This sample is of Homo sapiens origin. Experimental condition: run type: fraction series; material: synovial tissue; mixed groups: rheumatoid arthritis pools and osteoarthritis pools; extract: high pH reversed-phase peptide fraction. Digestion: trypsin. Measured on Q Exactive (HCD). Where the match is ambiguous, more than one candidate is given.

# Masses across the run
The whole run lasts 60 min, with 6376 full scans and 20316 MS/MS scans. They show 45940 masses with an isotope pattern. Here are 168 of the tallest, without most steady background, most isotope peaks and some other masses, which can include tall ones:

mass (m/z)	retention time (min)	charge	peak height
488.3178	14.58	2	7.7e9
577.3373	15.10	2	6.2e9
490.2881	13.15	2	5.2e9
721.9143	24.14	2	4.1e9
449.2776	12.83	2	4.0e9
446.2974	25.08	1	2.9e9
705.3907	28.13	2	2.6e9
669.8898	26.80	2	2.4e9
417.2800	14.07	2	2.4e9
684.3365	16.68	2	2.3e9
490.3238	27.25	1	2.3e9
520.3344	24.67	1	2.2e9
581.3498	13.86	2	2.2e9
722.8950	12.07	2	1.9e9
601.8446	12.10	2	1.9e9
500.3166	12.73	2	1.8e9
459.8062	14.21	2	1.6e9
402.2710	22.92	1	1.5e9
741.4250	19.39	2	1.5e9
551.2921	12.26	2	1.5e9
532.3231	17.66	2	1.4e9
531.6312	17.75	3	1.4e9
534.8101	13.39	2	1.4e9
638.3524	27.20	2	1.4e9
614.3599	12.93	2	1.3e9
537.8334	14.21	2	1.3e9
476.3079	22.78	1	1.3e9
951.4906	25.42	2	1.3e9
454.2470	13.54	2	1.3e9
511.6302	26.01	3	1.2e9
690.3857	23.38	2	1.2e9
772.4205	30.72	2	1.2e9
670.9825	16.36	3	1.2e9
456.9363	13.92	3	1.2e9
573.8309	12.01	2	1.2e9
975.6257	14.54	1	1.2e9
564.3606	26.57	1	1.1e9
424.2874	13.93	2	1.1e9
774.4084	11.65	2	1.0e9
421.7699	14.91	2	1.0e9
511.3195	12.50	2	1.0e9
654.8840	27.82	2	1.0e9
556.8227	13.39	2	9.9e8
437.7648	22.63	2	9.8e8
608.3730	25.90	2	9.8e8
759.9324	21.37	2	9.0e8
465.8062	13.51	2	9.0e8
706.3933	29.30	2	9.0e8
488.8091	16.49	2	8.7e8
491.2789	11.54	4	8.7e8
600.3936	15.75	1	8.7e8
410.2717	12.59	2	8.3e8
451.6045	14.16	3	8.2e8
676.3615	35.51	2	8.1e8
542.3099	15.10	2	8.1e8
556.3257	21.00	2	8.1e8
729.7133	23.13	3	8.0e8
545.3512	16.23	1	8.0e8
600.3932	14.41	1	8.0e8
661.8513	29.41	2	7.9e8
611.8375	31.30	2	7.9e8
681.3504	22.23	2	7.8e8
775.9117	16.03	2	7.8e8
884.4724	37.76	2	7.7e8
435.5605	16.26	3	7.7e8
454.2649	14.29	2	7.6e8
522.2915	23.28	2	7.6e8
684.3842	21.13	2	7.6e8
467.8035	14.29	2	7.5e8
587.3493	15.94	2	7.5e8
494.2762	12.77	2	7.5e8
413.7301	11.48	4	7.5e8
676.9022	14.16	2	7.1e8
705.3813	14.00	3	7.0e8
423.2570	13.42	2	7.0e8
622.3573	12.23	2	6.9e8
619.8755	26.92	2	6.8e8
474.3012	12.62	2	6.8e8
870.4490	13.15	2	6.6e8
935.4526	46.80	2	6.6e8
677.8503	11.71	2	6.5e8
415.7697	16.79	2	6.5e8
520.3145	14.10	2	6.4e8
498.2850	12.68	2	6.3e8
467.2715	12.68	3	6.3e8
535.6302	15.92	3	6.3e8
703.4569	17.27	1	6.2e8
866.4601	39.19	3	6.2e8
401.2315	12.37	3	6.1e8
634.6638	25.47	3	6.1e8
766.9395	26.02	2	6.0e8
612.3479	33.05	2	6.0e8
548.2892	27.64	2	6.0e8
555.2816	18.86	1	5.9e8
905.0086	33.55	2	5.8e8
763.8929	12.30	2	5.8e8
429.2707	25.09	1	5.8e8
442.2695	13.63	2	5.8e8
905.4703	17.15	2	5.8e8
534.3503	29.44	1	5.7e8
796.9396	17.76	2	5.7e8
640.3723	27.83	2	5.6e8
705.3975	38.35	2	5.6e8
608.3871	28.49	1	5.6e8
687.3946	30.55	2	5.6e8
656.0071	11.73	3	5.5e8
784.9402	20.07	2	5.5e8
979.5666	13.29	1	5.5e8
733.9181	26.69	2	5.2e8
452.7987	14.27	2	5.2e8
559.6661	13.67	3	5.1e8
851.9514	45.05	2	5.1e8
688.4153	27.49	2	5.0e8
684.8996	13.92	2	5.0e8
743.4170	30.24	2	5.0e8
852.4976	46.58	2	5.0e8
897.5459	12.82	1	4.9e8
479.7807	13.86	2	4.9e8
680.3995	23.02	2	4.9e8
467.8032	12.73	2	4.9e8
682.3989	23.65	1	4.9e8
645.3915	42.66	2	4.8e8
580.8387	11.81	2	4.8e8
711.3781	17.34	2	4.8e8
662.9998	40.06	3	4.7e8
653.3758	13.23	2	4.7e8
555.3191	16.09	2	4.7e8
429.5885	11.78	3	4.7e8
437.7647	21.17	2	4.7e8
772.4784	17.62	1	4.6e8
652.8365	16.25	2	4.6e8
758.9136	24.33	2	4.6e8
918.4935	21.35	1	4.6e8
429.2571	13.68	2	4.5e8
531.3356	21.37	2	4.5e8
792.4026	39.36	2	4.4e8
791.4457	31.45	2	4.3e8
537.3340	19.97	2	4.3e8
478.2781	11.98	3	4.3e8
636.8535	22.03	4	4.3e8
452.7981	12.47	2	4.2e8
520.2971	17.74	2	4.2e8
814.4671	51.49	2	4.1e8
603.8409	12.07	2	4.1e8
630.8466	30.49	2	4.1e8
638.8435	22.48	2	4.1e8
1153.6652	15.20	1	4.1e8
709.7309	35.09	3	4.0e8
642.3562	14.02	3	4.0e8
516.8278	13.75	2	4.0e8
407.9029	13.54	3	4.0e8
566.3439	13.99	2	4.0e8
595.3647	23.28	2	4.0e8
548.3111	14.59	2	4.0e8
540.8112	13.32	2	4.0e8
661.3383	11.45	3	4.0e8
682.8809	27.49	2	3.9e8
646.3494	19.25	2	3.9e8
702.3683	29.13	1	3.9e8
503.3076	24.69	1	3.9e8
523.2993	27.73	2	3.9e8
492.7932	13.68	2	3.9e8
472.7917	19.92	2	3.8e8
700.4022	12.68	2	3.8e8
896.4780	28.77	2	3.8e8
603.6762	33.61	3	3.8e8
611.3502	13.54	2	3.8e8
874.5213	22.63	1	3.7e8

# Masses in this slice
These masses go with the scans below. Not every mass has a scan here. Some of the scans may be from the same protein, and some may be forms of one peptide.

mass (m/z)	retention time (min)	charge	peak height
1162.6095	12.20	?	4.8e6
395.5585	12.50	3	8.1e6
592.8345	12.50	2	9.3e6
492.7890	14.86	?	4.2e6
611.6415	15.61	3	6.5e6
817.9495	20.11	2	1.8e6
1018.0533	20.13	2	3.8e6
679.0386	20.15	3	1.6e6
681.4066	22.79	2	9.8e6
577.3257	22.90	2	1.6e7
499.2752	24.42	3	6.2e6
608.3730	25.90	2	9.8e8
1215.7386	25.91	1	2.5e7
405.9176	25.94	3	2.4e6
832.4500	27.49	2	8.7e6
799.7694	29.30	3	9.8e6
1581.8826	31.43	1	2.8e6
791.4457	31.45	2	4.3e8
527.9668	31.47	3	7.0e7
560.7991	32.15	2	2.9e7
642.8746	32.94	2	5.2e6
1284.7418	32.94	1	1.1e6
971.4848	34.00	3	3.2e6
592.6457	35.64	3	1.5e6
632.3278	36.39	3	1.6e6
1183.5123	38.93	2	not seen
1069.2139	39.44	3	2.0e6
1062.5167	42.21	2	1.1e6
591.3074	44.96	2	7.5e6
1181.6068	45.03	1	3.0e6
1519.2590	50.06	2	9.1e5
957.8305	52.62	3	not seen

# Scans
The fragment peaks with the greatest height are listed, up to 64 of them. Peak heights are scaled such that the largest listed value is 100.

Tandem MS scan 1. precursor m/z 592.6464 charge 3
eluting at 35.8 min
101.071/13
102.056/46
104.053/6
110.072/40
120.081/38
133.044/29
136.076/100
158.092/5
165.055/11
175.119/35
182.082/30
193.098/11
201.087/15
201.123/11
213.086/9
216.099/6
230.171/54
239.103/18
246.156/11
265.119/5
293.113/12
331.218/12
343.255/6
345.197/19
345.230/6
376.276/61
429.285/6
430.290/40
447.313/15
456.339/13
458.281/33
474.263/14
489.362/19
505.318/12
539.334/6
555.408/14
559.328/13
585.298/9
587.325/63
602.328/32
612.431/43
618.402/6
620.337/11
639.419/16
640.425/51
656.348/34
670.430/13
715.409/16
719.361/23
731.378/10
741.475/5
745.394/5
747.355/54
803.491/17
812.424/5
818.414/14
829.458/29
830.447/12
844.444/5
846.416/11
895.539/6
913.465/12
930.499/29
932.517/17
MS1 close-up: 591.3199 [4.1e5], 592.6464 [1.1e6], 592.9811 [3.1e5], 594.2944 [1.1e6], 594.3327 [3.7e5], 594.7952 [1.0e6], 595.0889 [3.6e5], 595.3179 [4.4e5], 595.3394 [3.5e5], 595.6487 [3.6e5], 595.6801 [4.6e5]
Peptide: [+229.1629]-DLEC[+57.0215]VTNLQEVAR [confident]
From: Lysosomal protective protein (CTSA, P10619)
Annotation:
| m/z | ion |
|---|---|
| 101.071 | immonium Q |
| 102.056 | immonium E |
| 133.044 | immonium C(cam) |
| 158.092 | y1-NH3 |
| 175.119 | y1 |
| 230.171 | whole tag |
| 246.156 | y2 |
| 345.197 | b1 |
| 430.290 | a2 |
| 458.281 | b2 |
| 474.263 | y4 |
| 559.328 | a3 |
| 585.298 | y5-NH3 |
| 587.325 | b3 |
| 602.328 | y5 |
| 715.409 | y6 |
| 719.361 | a4 |
| 747.355 | b4 |
| 812.424 | y7-NH3 |
| 829.458 | y7 |
| 846.416 | b5 |
| 913.465 | y8-NH3 |
| 930.499 | y8 |

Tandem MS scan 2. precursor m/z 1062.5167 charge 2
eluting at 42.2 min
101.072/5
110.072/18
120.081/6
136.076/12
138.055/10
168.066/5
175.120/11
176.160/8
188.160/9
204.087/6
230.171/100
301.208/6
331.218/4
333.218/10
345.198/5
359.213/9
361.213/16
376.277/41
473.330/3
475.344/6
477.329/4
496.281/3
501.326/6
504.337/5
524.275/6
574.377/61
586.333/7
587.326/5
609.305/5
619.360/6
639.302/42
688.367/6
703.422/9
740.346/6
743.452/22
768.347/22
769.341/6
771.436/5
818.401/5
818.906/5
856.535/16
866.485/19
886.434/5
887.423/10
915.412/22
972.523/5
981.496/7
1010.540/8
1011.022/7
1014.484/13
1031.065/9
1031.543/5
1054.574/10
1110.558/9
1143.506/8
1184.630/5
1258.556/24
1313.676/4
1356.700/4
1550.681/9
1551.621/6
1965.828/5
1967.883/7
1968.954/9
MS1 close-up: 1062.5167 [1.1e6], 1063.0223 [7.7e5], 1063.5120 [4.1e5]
Peptide: [+229.1629]-MYDEFVEDYEPTK[+229.1629] [confident]
From: Ras-related protein Ral-A (RALA, P11233) (or a close relative)
Annotation:
| m/z | ion |
|---|---|
| 120.081 | immonium F |
| 136.076 | immonium Y |
| 230.171 | whole tag |
| 333.218 | a1 |
| 361.213 | b1 |
| 376.277 | y1 |
| 477.329 | y2 |
| 496.281 | a2 |
| 524.275 | b2 |
| 574.377 | y3 |
| 639.302 | b3 |
| 703.422 | y4 |
| 768.347 | b4 |
| 866.485 | y5 |
| 887.423 | a5 |
| 915.412 | b5 |
| 1014.484 | b6 |
| 1110.558 | y7 |
| 1258.556 | b8 |
| 1356.700 | y9 |

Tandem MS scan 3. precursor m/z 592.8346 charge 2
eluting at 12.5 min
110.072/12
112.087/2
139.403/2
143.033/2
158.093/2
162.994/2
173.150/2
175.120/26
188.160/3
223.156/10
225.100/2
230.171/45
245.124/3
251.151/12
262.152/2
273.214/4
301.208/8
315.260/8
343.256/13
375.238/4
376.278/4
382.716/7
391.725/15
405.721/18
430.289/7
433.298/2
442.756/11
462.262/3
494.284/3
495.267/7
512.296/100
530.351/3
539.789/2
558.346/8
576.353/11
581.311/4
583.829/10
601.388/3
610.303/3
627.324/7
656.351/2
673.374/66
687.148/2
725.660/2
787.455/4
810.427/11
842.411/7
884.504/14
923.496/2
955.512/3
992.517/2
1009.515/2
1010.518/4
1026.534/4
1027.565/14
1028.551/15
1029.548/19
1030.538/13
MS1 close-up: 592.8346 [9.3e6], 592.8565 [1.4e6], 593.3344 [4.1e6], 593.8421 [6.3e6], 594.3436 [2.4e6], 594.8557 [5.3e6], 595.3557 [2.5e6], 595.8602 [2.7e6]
Peptide: [+229.1629]-LSQN[+0.9840]HISR [confident]
From: Prolargin (PRELP, P51888)
Annotation:
| m/z | ion |
|---|---|
| 110.072 | immonium H |
| 112.087 | immonium R-NH3 |
| 158.093 | y1-NH3 |
| 175.120 | y1 |
| 223.156 | internal-HI-CO |
| 230.171 | whole tag |
| 245.124 | y2-NH3 |
| 251.151 | internal-HI |
| 262.152 | y2 |
| 315.260 | a1 |
| 343.256 | b1 |
| 375.238 | y3 |
| 405.721 | b5 2+ |
| 430.289 | b2 |
| 462.262 | b6 2+ |
| 494.284 | y4-H2O |
| 495.267 | y4-NH3 |
| 512.296 | y4 |
| 530.351 | a3 |
| 558.346 | b3 |
| 583.829 | precursor-H2O 2+ |
| 610.303 | y5-NH3 |
| 627.324 | y5 |
| 656.351 | b4-NH3 |
| 673.374 | b4 |
| 810.427 | b5 |
| 842.411 | y7 |

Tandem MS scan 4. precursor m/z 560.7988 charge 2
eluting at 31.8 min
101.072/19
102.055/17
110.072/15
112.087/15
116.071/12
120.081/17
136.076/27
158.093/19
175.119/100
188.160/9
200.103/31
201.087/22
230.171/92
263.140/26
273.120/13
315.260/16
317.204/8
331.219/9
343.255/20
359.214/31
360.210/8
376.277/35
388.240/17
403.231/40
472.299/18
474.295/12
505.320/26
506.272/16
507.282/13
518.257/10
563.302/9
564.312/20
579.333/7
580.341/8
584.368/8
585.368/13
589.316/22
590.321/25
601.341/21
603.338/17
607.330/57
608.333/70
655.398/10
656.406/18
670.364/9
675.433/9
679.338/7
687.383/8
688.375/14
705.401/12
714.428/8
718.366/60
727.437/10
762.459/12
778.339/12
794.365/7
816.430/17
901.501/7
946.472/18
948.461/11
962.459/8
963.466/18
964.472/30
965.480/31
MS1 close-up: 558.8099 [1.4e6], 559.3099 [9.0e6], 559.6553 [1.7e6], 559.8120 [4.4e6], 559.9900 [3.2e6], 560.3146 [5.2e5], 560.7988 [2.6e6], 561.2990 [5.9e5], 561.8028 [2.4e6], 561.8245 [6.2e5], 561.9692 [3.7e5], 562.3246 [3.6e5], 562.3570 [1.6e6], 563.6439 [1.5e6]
Peptide: [+229.1629]-LMEDLDR [fairly confident]
From: Protein S100-A6 (S100A6, P06703)
Annotation:
| m/z | ion |
|---|---|
| 102.055 | immonium E |
| 112.087 | immonium R-NH3 |
| 158.093 | y1-NH3 |
| 175.119 | y1 |
| 230.171 | whole tag |
| 273.120 | y2-NH3 |
| 315.260 | a1 |
| 343.255 | b1 |
| 403.231 | y3 |
| 474.295 | b2 |
| 518.257 | y4 |
| 603.338 | b3 |
| 718.366 | b4 |
| 778.339 | y6 |
| 946.472 | b6 |
Likely co-fragmented peptide: [+229.1629]-ELESQVSGLEK[+229.1629], 3+, precursor 559.66. Ions: y1 376.277, b2 472.299, y2 505.320, b3 601.341, b4 688.375, y5 762.459, b5 816.430

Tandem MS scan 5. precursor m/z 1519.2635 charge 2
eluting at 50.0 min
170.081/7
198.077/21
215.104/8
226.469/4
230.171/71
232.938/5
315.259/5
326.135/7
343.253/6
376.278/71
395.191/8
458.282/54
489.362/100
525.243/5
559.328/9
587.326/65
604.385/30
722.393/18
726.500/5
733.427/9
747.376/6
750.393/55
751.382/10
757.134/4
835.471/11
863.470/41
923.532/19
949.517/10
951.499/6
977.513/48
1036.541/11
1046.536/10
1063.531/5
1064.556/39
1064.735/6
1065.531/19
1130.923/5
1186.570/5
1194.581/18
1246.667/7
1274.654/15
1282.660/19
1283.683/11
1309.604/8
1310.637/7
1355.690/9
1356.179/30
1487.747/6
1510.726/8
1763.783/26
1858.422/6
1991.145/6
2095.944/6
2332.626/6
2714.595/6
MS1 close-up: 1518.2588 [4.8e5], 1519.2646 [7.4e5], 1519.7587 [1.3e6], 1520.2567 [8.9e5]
Peptide: [+229.1629]-LDEYLNSPLPDEIDENSMEDIK[+229.1629] [confident]
From: Chloride intracellular channel protein 4 (CLIC4, Q9Y696)
Annotation:
| m/z | ion |
|---|---|
| 230.171 | whole tag |
| 315.259 | a1 |
| 343.253 | b1 |
| 376.278 | y1 |
| 458.282 | b2 |
| 489.362 | y2 |
| 559.328 | a3 |
| 587.326 | b3 |
| 604.385 | y3 |
| 722.393 | a4 |
| 733.427 | y4 |
| 750.393 | b4 |
| 835.471 | a5 |
| 863.470 | b5 |
| 949.517 | a6 |
| 951.499 | y6 |
| 977.513 | b6 |
| 1046.536 | b7-H2O |
| 1064.556 | b7 |
| 1065.531 | y7 |
| 1194.581 | y8 |
| 1309.604 | y9 |
| 1510.726 | precursor-NH3 2+ |

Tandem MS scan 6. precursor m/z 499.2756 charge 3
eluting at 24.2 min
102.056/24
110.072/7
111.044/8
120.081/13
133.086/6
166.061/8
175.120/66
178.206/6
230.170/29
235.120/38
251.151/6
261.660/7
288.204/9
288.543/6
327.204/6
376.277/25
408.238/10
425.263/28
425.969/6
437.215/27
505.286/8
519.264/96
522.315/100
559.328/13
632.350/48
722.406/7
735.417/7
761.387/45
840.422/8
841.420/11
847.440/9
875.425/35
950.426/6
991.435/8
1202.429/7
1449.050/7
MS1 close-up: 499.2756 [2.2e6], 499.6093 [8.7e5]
Peptide: [+229.1629]-SSDLENVPHLR [confident]
From: Prolargin (PRELP, P51888)
Annotation:
| m/z | ion |
|---|---|
| 102.056 | immonium E |
| 110.072 | immonium H |
| 175.120 | y1 |
| 230.170 | whole tag |
| 235.120 | internal-PH |
| 251.151 | internal-HL |
| 261.660 | y4 2+ |
| 288.204 | y2 |
| 408.238 | y3-NH3 |
| 425.263 | y3 |
| 505.286 | y4-NH3 |
| 519.264 | b3 |
| 522.315 | y4 |
| 632.350 | b4 |
| 735.417 | y6 |
| 761.387 | b5 |
| 847.440 | y7-NH3 |
| 875.425 | b6 |

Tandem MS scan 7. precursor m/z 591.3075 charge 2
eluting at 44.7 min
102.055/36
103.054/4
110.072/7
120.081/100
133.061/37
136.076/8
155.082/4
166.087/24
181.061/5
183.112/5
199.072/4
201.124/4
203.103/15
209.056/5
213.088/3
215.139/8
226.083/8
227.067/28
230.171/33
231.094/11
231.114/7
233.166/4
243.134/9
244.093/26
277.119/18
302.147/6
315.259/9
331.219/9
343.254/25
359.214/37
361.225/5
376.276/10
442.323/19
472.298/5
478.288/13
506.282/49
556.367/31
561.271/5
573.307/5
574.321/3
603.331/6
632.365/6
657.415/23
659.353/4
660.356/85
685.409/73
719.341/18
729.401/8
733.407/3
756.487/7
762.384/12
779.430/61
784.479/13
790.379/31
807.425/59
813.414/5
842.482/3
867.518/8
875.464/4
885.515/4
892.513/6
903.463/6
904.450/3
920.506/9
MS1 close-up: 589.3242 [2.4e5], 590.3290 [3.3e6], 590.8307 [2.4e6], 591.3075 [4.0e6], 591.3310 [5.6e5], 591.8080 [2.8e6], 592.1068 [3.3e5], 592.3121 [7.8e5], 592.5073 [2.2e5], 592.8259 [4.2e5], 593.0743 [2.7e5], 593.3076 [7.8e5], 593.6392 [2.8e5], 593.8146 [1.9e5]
Peptide: [+229.1629]-EFPGFLEN [confident]
From: Protein S100-A10 (S100A10, P60903)
Annotation:
| m/z | ion |
|---|---|
| 102.055 | immonium E |
| 120.081 | immonium F |
| 133.061 | y1 |
| 230.171 | whole tag |
| 244.093 | y2-H2O |
| 331.219 | a1 |
| 359.214 | b1 |
| 478.288 | a2 |
| 506.282 | b2 |
| 561.271 | y5-H2O |
| 603.331 | b3 |
| 632.365 | a4 |
| 660.356 | b4 |
| 779.430 | a5 |
| 807.425 | b5 |
| 892.513 | a6 |
| 920.506 | b6 |

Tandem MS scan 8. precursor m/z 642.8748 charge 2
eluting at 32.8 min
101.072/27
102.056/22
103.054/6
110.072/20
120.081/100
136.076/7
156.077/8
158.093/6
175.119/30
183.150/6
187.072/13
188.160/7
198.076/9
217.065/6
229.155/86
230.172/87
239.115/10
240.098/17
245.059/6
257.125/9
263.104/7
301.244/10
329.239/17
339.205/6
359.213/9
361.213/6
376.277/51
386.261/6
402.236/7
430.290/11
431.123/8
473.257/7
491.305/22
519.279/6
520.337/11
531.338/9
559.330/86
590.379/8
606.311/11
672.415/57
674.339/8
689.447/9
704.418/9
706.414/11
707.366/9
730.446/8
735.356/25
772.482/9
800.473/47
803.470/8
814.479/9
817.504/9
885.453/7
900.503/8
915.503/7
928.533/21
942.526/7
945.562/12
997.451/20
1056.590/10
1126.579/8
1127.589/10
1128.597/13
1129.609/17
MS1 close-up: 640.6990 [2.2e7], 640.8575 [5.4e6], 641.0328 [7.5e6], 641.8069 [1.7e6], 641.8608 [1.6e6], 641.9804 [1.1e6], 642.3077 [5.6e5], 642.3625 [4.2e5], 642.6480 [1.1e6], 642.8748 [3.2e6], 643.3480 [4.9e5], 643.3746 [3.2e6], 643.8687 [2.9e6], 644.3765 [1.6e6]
Peptide: [+229.1629]-VTELQQQPL [confident]
From: Leucine-rich repeat-containing protein 59 (LRRC59, Q96AG4)
Annotation:
| m/z | ion |
|---|---|
| 101.072 | immonium Q |
| 102.056 | immonium E |
| 229.155 | y2 |
| 230.172 | whole tag |
| 301.244 | a1 |
| 329.239 | b1 |
| 339.205 | y3-H2O |
| 430.290 | b2 |
| 531.338 | a3 |
| 559.330 | b3 |
| 672.415 | b4 |
| 772.482 | a5 |
| 800.473 | b5 |
| 928.533 | b6 |
| 1056.590 | b7 |

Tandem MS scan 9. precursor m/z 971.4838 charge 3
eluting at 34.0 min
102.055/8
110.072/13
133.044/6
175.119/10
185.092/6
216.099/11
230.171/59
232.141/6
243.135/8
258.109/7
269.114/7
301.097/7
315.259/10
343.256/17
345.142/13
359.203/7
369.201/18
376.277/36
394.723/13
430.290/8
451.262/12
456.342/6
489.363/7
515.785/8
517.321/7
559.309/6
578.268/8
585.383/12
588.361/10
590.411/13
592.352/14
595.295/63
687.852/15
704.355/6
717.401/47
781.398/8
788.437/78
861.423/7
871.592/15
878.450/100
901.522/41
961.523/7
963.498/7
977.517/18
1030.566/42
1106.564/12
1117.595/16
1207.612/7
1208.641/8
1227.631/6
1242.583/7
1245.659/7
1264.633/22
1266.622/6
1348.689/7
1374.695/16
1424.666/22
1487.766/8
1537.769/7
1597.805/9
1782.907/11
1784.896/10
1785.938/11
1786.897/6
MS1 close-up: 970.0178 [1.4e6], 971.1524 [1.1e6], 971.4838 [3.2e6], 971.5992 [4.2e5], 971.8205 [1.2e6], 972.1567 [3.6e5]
Peptide: [+229.1629]-QHHRLESRYSSSSGGSYEEEK[+229.1629] as its M+1 isotope [tentative]
From: Protein furry homolog-like (FRYL, O94915), if the peptide is right
Annotation:
| m/z | ion |
|---|---|
| 102.055 | immonium E |
| 110.072 | immonium H |
| 376.277 | y1 |
| 394.723 | b4 2+ |
| 451.262 | b5 2+ |
| 515.785 | b6 2+ |
| 559.309 | b7 2+ |
| 788.437 | b4 |
| 901.522 | b5 |
| 1030.566 | b6 |
| 1117.595 | b7 |
| 1784.896 | b13 |

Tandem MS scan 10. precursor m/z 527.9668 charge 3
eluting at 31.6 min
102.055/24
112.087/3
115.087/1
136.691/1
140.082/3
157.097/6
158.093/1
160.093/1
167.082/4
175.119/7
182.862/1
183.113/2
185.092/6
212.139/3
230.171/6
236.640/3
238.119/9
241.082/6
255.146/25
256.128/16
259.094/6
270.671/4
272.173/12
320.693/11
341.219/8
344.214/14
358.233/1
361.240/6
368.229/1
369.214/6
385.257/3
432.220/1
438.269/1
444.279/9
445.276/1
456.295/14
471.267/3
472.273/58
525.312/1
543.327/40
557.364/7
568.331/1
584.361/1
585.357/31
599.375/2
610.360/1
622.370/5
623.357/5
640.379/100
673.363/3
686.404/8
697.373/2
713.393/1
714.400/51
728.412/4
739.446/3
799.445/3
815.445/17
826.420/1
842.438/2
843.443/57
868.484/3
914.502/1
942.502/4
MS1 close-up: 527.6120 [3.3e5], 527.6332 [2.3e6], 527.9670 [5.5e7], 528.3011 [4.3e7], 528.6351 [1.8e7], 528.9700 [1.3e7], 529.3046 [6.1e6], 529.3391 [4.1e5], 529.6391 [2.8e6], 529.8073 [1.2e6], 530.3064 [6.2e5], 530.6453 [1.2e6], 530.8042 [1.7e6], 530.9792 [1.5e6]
Peptide: [+229.1629]-NQLEEVPSALPR [confident]
From: Prolargin (PRELP, P51888)
Annotation:
| m/z | ion |
|---|---|
| 102.055 | immonium E |
| 112.087 | immonium R-NH3 |
| 157.097 | internal-PS-CO |
| 158.093 | y1-NH3 |
| 167.082 | internal-PS-H2O |
| 175.119 | y1 |
| 185.092 | internal-PS |
| 230.171 | whole tag |
| 238.119 | internal-PSA-H2O |
| 241.082 | internal-EE-H2O |
| 255.146 | y2-NH3 |
| 256.128 | internal-PSA |
| 259.094 | internal-EE |
| 272.173 | y2 |
| 320.693 | y6 2+ |
| 344.214 | b1 |
| 368.229 | y3-NH3 |
| 369.214 | internal-PSAL |
| 385.257 | y3 |
| 444.279 | a2 |
| 456.295 | y4 |
| 472.273 | b2 |
| 525.312 | y5-H2O |
| 543.327 | y5 |
| 557.364 | a3 |
| 568.331 | b3-NH3 |
| 585.357 | b3 |
| 622.370 | y6-H2O |
| 623.357 | y6-NH3 |
| 640.379 | y6 |
| 686.404 | a4 |
| 697.373 | b4-NH3 |
| 714.400 | b4 |
| 739.446 | y7 |
| 815.445 | a5 |
| 826.420 | b5-NH3 |
| 843.443 | b5 |
| 868.484 | y8 |

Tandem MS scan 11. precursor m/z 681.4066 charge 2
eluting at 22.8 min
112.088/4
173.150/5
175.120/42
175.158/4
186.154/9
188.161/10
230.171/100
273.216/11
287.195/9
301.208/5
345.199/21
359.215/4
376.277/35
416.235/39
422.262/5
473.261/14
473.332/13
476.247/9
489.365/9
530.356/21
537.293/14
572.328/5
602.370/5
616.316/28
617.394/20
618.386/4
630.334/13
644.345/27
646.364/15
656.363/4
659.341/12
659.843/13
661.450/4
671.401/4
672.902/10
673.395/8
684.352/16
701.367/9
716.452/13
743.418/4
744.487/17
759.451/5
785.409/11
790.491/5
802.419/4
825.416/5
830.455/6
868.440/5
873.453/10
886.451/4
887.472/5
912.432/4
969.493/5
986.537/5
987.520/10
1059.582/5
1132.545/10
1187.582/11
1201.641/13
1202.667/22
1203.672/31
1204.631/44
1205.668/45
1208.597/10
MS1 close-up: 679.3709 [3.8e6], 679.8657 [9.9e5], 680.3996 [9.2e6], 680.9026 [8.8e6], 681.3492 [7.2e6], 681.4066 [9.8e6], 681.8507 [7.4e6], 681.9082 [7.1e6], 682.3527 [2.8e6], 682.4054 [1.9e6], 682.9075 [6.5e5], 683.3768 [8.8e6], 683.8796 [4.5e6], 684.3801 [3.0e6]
Peptide: [+229.1629]-DQVETALK[+229.1629] [confident]
From: Lymphatic vessel endothelial hyaluronic acid receptor 1 (LYVE1, Q9Y5Y7)
Annotation:
| m/z | ion |
|---|---|
| 230.171 | whole tag |
| 345.199 | b1 |
| 376.277 | y1 |
| 473.261 | b2 |
| 489.365 | y2 |
| 572.328 | b3 |
| 661.450 | y4 |
| 672.902 | precursor-NH3 2+ |
| 684.352 | b4-NH3 |
| 701.367 | b4 |
| 790.491 | y5 |
| 802.419 | b5 |
| 873.453 | b6 |
| 986.537 | b7 |

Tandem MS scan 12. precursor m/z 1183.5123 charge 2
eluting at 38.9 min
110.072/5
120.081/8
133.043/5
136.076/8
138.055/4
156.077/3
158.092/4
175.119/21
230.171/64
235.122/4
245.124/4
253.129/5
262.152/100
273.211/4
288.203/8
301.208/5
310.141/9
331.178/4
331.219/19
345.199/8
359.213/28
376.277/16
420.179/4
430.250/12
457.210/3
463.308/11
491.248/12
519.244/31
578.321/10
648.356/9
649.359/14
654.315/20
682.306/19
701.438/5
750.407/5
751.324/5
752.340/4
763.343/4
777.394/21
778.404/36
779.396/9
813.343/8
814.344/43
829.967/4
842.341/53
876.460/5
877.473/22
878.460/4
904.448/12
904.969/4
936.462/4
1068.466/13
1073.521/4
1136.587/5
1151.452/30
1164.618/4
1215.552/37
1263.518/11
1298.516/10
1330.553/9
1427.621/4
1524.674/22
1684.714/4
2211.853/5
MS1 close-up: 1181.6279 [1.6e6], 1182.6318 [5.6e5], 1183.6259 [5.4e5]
Peptide: [+229.1629]-EC[+57.0215]YC[+57.0215]PPDFPSALYC[+57.0215]DSR [confident]
From: Prolargin (PRELP, P51888)
Annotation:
| m/z | ion |
|---|---|
| 120.081 | immonium F |
| 133.043 | immonium C(cam) |
| 136.076 | immonium Y |
| 158.092 | y1-NH3 |
| 175.119 | y1 |
| 230.171 | whole tag |
| 245.124 | y2-NH3 |
| 262.152 | y2 |
| 310.141 | internal-PPD |
| 331.219 | a1 |
| 359.213 | b1 |
| 457.210 | internal-PPDF |
| 491.248 | a2 |
| 519.244 | b2 |
| 654.315 | a3 |
| 682.306 | b3 |
| 813.343 | y6 |
| 814.344 | a4 |
| 842.341 | b4 |
| 1068.466 | y9 |
| 1151.452 | b7 |
| 1215.552 | y10 |
| 1298.516 | b8 |
| 1330.553 | y11 |
| 1427.621 | y12 |
| 1524.674 | y13 |
| 1684.714 | y14 |

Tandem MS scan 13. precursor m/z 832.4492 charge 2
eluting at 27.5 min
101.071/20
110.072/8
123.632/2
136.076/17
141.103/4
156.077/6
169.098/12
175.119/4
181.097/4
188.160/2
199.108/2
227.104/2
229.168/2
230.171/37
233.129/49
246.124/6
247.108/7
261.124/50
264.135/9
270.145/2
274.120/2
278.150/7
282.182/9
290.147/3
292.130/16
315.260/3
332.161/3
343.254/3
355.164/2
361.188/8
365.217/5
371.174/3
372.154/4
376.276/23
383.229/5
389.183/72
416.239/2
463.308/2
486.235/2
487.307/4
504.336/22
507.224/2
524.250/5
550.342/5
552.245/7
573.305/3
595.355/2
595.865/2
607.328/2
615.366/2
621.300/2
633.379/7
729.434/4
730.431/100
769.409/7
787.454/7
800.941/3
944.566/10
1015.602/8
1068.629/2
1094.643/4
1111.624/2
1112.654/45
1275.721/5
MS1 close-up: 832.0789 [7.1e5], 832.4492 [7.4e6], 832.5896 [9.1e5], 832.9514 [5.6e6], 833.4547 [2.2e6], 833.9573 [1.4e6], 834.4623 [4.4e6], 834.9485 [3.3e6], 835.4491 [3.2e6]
Peptide: PYQYPALTPEQK[+229.1629] [confident]
From: Fructose-bisphosphate aldolase A (ALDOA, P04075)
Annotation:
| m/z | ion |
|---|---|
| 101.071 | immonium Q |
| 136.076 | immonium Y |
| 141.103 | internal-PA-CO |
| 169.098 | internal-PA |
| 181.097 | internal-TP-H2O |
| 199.108 | internal-TP |
| 227.104 | internal-PE |
| 230.171 | whole tag |
| 233.129 | a2 |
| 261.124 | b2 |
| 264.135 | internal-YQ-CO |
| 282.182 | internal-PAL |
| 292.130 | internal-YQ |
| 332.161 | internal-YPA |
| 355.164 | internal-PEQ |
| 361.188 | a3 |
| 371.174 | b3-H2O |
| 372.154 | b3-NH3 |
| 376.276 | y1 |
| 383.229 | internal-PALT |
| 389.183 | b3 |
| 487.307 | y2-NH3 |
| 504.336 | y2 |
| 524.250 | a4 |
| 552.245 | b4 |
| 615.366 | y3-H2O |
| 633.379 | y3 |
| 730.431 | y4 |
| 944.566 | y6 |
| 1015.602 | y7 |
| 1094.643 | y8-H2O |
| 1112.654 | y8 |
| 1275.721 | y9 |

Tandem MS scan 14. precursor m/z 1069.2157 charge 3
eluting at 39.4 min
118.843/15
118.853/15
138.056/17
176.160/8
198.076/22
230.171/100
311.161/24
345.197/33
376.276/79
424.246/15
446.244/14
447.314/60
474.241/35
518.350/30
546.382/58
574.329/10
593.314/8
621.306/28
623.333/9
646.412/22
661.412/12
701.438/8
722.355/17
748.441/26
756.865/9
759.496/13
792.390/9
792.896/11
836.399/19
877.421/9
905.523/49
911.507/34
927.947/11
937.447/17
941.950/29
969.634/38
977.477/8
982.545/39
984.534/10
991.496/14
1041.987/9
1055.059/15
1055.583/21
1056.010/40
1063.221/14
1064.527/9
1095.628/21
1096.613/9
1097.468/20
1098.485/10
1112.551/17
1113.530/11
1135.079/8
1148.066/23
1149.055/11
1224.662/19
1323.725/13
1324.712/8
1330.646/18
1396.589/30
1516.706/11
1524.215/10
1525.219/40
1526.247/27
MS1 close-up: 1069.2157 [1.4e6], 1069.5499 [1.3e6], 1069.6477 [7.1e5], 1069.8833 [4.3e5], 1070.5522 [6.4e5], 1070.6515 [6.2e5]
Peptide: [+229.1629]-DEFTNTC[+57.0215]PSDK[+229.1629]EVEIAYSDVAK[+229.1629] [confident]
From: Chloride intracellular channel protein 4 (CLIC4, Q9Y696)
Annotation:
| m/z | ion |
|---|---|
| 230.171 | whole tag |
| 345.197 | b1 |
| 376.276 | y1 |
| 446.244 | a2 |
| 447.314 | y2 |
| 474.241 | b2 |
| 546.382 | y3 |
| 593.314 | a3 |
| 621.306 | b3 |
| 661.412 | y4 |
| 722.355 | b4 |
| 748.441 | y5 |
| 836.399 | b5 |
| 877.421 | b11 2+ |
| 905.523 | y12 2+ |
| 911.507 | y6 |
| 937.447 | b6 |
| 941.950 | b12 2+ |
| 982.545 | y7 |
| 991.496 | b13 2+ |
| 1056.010 | b14 2+ |
| 1063.221 | precursor-H2O 3+ |
| 1095.628 | y8 |
| 1097.468 | b7 |
| 1112.551 | b15 2+ |
| 1135.079 | y16 2+ |
| 1148.066 | b16 2+ |
| 1224.662 | y9 |
| 1323.725 | y10 |
| 1330.646 | b19 2+ |
| 1396.589 | b10 |

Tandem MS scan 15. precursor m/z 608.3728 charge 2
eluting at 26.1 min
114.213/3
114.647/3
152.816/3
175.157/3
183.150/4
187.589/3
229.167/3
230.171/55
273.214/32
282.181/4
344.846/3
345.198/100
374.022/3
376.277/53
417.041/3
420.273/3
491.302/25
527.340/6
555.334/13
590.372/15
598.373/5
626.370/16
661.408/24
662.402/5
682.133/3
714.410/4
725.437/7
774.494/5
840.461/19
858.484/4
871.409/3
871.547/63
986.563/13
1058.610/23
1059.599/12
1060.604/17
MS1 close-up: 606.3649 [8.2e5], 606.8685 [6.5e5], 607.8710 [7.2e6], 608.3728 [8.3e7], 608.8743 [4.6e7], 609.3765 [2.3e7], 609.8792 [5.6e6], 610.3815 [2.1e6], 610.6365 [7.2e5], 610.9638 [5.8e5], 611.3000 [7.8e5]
Peptide: [+229.1629]-DPLAVDK[+229.1629] [confident]
From: Protein S100-A10 (S100A10, P60903)
Annotation:
| m/z | ion |
|---|---|
| 230.171 | whole tag |
| 282.181 | internal-PLA |
| 345.198 | b1 |
| 376.277 | y1 |
| 491.302 | y2 |
| 527.340 | a3 |
| 555.334 | b3 |
| 590.372 | y3 |
| 598.373 | a4 |
| 626.370 | b4 |
| 661.408 | y4 |
| 725.437 | b5 |
| 774.494 | y5 |
| 840.461 | b6 |
| 871.547 | y6 |

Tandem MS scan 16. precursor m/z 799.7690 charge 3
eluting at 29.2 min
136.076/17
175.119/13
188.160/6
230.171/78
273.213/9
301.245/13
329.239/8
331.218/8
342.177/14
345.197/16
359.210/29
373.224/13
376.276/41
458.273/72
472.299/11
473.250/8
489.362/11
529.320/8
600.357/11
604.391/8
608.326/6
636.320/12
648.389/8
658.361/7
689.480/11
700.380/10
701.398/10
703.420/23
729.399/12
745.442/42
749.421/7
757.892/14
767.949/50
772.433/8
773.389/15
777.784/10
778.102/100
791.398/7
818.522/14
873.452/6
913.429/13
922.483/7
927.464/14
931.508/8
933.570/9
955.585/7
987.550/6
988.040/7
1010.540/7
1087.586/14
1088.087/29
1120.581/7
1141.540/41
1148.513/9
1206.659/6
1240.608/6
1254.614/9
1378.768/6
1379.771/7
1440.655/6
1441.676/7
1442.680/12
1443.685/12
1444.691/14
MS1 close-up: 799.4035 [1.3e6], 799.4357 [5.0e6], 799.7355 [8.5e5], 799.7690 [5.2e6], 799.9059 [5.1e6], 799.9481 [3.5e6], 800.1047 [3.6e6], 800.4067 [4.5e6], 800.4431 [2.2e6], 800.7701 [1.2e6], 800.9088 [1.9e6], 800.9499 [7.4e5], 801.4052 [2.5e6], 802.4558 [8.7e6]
Peptide: no reliable match
Seems to contain ions of: [+229.1629]-DQYYNIDVPSR, 2+, precursor 799.90. Ions: y1 175.119, y4 458.273, b3 636.320, b5 913.429, b7 1141.540, b8 1240.608, y10 1254.614

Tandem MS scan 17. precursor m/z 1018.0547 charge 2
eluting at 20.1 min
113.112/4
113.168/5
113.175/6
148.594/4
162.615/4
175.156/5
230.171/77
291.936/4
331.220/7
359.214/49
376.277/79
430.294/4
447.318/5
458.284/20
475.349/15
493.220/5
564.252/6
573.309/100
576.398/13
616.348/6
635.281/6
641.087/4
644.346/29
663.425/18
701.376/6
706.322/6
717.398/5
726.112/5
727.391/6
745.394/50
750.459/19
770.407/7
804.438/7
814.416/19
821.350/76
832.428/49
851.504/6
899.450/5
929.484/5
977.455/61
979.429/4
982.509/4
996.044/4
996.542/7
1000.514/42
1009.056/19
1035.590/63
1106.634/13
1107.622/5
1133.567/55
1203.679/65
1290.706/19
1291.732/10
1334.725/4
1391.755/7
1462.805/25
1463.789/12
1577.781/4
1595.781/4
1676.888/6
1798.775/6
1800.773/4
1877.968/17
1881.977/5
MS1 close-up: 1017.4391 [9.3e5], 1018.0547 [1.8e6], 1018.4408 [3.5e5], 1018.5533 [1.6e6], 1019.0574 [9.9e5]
Peptide: [+229.1629]-EVDATSPAPSTSSTVK[+229.1629] [confident]
From: Gamma-interferon-inducible protein 16 (IFI16, Q16666)
Annotation:
| m/z | ion |
|---|---|
| 230.171 | whole tag |
| 331.220 | a1 |
| 359.214 | b1 |
| 376.277 | y1 |
| 430.294 | a2 |
| 458.284 | b2 |
| 475.349 | y2 |
| 573.309 | b3 |
| 576.398 | y3 |
| 616.348 | a4 |
| 644.346 | b4 |
| 663.425 | y4 |
| 717.398 | a5 |
| 727.391 | b5-H2O |
| 745.394 | b5 |
| 750.459 | y5 |
| 814.416 | b6-H2O |
| 832.428 | b6 |
| 851.504 | y6 |
| 929.484 | b7 |
| 982.509 | b8-H2O |
| 1000.514 | b8 |
| 1009.056 | precursor-H2O 2+ |
| 1035.590 | y8 |
| 1106.634 | y9 |
| 1203.679 | y10 |
| 1290.706 | y11 |
| 1391.755 | y12 |
| 1462.805 | y13 |
| 1676.888 | y15 |

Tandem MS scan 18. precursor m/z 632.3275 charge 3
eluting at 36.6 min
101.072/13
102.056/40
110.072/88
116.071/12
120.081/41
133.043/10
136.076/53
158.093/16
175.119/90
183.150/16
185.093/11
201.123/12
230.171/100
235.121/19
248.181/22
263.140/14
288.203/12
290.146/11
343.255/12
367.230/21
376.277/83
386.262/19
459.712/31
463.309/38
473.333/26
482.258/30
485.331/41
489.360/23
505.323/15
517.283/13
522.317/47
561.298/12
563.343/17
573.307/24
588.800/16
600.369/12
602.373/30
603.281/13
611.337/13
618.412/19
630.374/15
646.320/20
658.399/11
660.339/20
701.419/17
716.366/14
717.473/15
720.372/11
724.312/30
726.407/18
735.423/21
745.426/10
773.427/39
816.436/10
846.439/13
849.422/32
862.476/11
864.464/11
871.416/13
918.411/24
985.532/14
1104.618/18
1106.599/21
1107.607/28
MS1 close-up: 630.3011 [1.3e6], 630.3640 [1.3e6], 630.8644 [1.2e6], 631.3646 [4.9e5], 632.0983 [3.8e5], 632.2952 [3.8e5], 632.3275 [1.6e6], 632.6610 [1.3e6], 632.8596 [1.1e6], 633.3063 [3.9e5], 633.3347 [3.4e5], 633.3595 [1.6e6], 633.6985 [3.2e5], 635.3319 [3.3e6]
Against scan 6, this peptide measures about 399.16 Da heavier. The peaks in common include scan 6's y1, y2, y4 and y6. Moved by the same mass: scan 6's b3 to 918.411 (b6 here).
Peptide: [+229.1629]-HDFSSDLENVPHLR [confident]
From: Prolargin (PRELP, P51888)
Annotation:
| m/z | ion |
|---|---|
| 102.056 | immonium E |
| 110.072 | immonium H |
| 120.081 | immonium F |
| 158.093 | y1-NH3 |
| 175.119 | y1 |
| 230.171 | whole tag |
| 288.203 | y2 |
| 367.230 | b1 |
| 459.712 | b6 2+ |
| 482.258 | b2 |
| 522.317 | y4 |
| 716.366 | b4 |
| 735.423 | y6 |
| 864.464 | y7 |
| 918.411 | b6 |

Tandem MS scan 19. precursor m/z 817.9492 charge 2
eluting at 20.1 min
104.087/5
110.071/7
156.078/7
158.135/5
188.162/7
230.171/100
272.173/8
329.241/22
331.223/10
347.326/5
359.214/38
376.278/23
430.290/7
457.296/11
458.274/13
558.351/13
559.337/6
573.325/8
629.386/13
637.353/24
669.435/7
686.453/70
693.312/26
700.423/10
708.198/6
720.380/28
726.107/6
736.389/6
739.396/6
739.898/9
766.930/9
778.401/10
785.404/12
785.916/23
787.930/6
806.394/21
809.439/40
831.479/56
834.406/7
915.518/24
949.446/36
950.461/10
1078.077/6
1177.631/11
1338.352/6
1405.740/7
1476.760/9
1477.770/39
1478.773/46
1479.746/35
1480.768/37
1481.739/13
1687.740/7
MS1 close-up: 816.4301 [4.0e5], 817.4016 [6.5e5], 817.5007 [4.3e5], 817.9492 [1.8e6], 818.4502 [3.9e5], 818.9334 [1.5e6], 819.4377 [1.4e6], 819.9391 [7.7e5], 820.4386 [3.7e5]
Peptide: [+229.1629]-EVFDNDGK[+229.1629]PR [confident]
From: Protein phosphatase 3 catalytic subunit alpha (PPP3CA, Q08209)
Annotation:
| m/z | ion |
|---|---|
| 230.171 | whole tag |
| 272.173 | y2 |
| 331.223 | a1 |
| 359.214 | b1 |
| 430.290 | a2 |
| 458.274 | b2 |
| 669.435 | y4-NH3 |
| 686.453 | y4 |
| 720.380 | b4 |
| 809.439 | precursor-NH3 2+ |
| 834.406 | b5 |
| 915.518 | y6 |
| 949.446 | b6 |
| 1177.631 | y8 |

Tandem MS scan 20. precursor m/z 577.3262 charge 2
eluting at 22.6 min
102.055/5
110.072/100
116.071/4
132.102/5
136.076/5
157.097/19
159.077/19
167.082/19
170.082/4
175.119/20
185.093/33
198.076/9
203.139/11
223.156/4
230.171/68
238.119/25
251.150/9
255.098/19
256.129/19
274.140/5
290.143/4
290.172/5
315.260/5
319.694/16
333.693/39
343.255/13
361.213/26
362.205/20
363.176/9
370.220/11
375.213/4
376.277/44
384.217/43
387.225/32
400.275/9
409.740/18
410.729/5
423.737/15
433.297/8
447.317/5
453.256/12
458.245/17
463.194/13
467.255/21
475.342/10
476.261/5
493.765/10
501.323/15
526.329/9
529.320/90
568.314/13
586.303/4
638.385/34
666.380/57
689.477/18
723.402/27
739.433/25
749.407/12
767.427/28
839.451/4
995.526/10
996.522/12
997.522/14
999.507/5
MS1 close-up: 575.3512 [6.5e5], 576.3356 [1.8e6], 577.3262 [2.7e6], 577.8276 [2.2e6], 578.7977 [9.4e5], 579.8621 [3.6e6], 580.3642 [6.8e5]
Peptide: [+229.1629]-IGEHTPSAL [confident]
From: Fructose-bisphosphate aldolase A (ALDOA, P04075)
Annotation:
| m/z | ion |
|---|---|
| 102.055 | immonium E |
| 110.072 | immonium H |
| 132.102 | y1 |
| 157.097 | internal-PS-CO |
| 159.077 | internal-SA |
| 167.082 | internal-PS-H2O |
| 185.093 | internal-PS |
| 203.139 | y2 |
| 230.171 | whole tag |
| 238.119 | internal-PSA-H2O |
| 256.129 | internal-PSA |
| 290.172 | y3 |
| 315.260 | a1 |
| 333.693 | b4 2+ |
| 343.255 | b1 |
| 375.213 | b5-H2O 2+ |
| 384.217 | b5 2+ |
| 387.225 | y4 |
| 400.275 | b2 |
| 423.737 | b6-H2O 2+ |
| 467.255 | b7-H2O 2+ |
| 476.261 | b7 2+ |
| 501.323 | a3 |
| 529.320 | b3 |
| 638.385 | a4 |
| 666.380 | b4 |
| 739.433 | a5 |
| 767.427 | b5 |

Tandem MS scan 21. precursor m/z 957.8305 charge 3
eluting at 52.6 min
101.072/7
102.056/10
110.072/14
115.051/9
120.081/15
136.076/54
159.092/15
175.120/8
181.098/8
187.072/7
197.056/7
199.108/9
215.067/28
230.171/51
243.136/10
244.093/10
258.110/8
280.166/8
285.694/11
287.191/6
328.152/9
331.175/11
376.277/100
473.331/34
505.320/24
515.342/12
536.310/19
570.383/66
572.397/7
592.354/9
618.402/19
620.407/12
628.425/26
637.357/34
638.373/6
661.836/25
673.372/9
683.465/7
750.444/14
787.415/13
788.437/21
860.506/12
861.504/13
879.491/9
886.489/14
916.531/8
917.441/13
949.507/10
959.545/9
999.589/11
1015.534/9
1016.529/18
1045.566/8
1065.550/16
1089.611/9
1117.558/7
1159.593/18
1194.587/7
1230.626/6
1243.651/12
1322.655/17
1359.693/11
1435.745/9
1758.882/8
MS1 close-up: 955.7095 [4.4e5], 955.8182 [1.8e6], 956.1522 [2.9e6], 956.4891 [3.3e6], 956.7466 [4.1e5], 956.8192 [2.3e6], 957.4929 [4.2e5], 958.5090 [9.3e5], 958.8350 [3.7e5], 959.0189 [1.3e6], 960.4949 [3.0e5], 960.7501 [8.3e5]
Peptide: unknown

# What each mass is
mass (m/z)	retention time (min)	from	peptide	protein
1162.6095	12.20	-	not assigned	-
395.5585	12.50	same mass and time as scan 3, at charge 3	[+229.1629]-LSQN[+0.9840]HISR	PRELP
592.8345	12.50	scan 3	[+229.1629]-LSQN[+0.9840]HISR	PRELP
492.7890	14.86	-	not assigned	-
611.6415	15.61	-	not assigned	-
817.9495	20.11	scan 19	[+229.1629]-EVFDNDGK[+229.1629]PR	PPP3CA
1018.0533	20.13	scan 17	[+229.1629]-EVDATSPAPSTSSTVK[+229.1629]	IFI16
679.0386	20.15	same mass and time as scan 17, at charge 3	[+229.1629]-EVDATSPAPSTSSTVK[+229.1629]	IFI16
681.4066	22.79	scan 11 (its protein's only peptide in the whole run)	[+229.1629]-DQVETALK[+229.1629]	LYVE1 (rests on one peptide)
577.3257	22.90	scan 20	[+229.1629]-IGEHTPSAL	ALDOA
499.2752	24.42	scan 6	[+229.1629]-SSDLENVPHLR	PRELP
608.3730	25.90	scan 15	[+229.1629]-DPLAVDK[+229.1629]	S100A10
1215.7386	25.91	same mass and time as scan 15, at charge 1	[+229.1629]-DPLAVDK[+229.1629]	S100A10
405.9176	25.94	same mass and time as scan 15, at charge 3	[+229.1629]-DPLAVDK[+229.1629]	S100A10
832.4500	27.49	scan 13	PYQYPALTPEQK[+229.1629]	ALDOA
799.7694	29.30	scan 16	not assigned	-
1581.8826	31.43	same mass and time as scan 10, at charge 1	[+229.1629]-NQLEEVPSALPR	PRELP
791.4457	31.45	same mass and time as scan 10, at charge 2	[+229.1629]-NQLEEVPSALPR	PRELP
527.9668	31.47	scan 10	[+229.1629]-NQLEEVPSALPR	PRELP
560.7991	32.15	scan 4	[+229.1629]-LMEDLDR	S100A6
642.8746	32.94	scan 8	[+229.1629]-VTELQQQPL	LRRC59
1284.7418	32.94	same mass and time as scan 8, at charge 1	[+229.1629]-VTELQQQPL	LRRC59
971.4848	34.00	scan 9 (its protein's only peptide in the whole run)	[+229.1629]-QHHRLESRYSSSSGGSYEEEK[+229.1629] as its M+1 isotope (uncertain)	FRYL, if the peptide is right (rests on one peptide)
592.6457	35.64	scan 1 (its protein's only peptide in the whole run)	[+229.1629]-DLEC[+57.0215]VTNLQEVAR	CTSA (rests on one peptide)
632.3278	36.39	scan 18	[+229.1629]-HDFSSDLENVPHLR	PRELP
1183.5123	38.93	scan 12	[+229.1629]-EC[+57.0215]YC[+57.0215]PPDFPSALYC[+57.0215]DSR	PRELP
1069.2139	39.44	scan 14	[+229.1629]-DEFTNTC[+57.0215]PSDK[+229.1629]EVEIAYSDVAK[+229.1629]	CLIC4
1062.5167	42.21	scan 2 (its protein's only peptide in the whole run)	[+229.1629]-MYDEFVEDYEPTK[+229.1629]	RALA (or a close relative) (rests on one peptide)
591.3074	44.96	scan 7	[+229.1629]-EFPGFLEN	S100A10
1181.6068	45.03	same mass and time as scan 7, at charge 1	[+229.1629]-EFPGFLEN	S100A10
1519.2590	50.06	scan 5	[+229.1629]-LDEYLNSPLPDEIDENSMEDIK[+229.1629]	CLIC4
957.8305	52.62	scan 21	not assigned	-

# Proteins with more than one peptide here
- Scans 3, 6, 10, 12 and 18: 5 peptides of Prolargin (PRELP, P51888). These scans cover residues 76-92, 160-171, 178-185 and 340-353 of its 382 residues.
- Scans 5 and 14: 2 peptides of Chloride intracellular channel protein 4 (CLIC4, Q9Y696). These scans cover residues 151-172 and 228-249 of its 253 residues.
- Scans 7 and 15: 2 peptides of Protein S100-A10 (S100A10, P60903). These scans cover residues 38-45 and 48-54 of its 97 residues.
- Scans 13 and 20: 2 peptides of Fructose-bisphosphate aldolase A (ALDOA, P04075). These scans cover residues 2-13 and 154-162 of its 364 residues.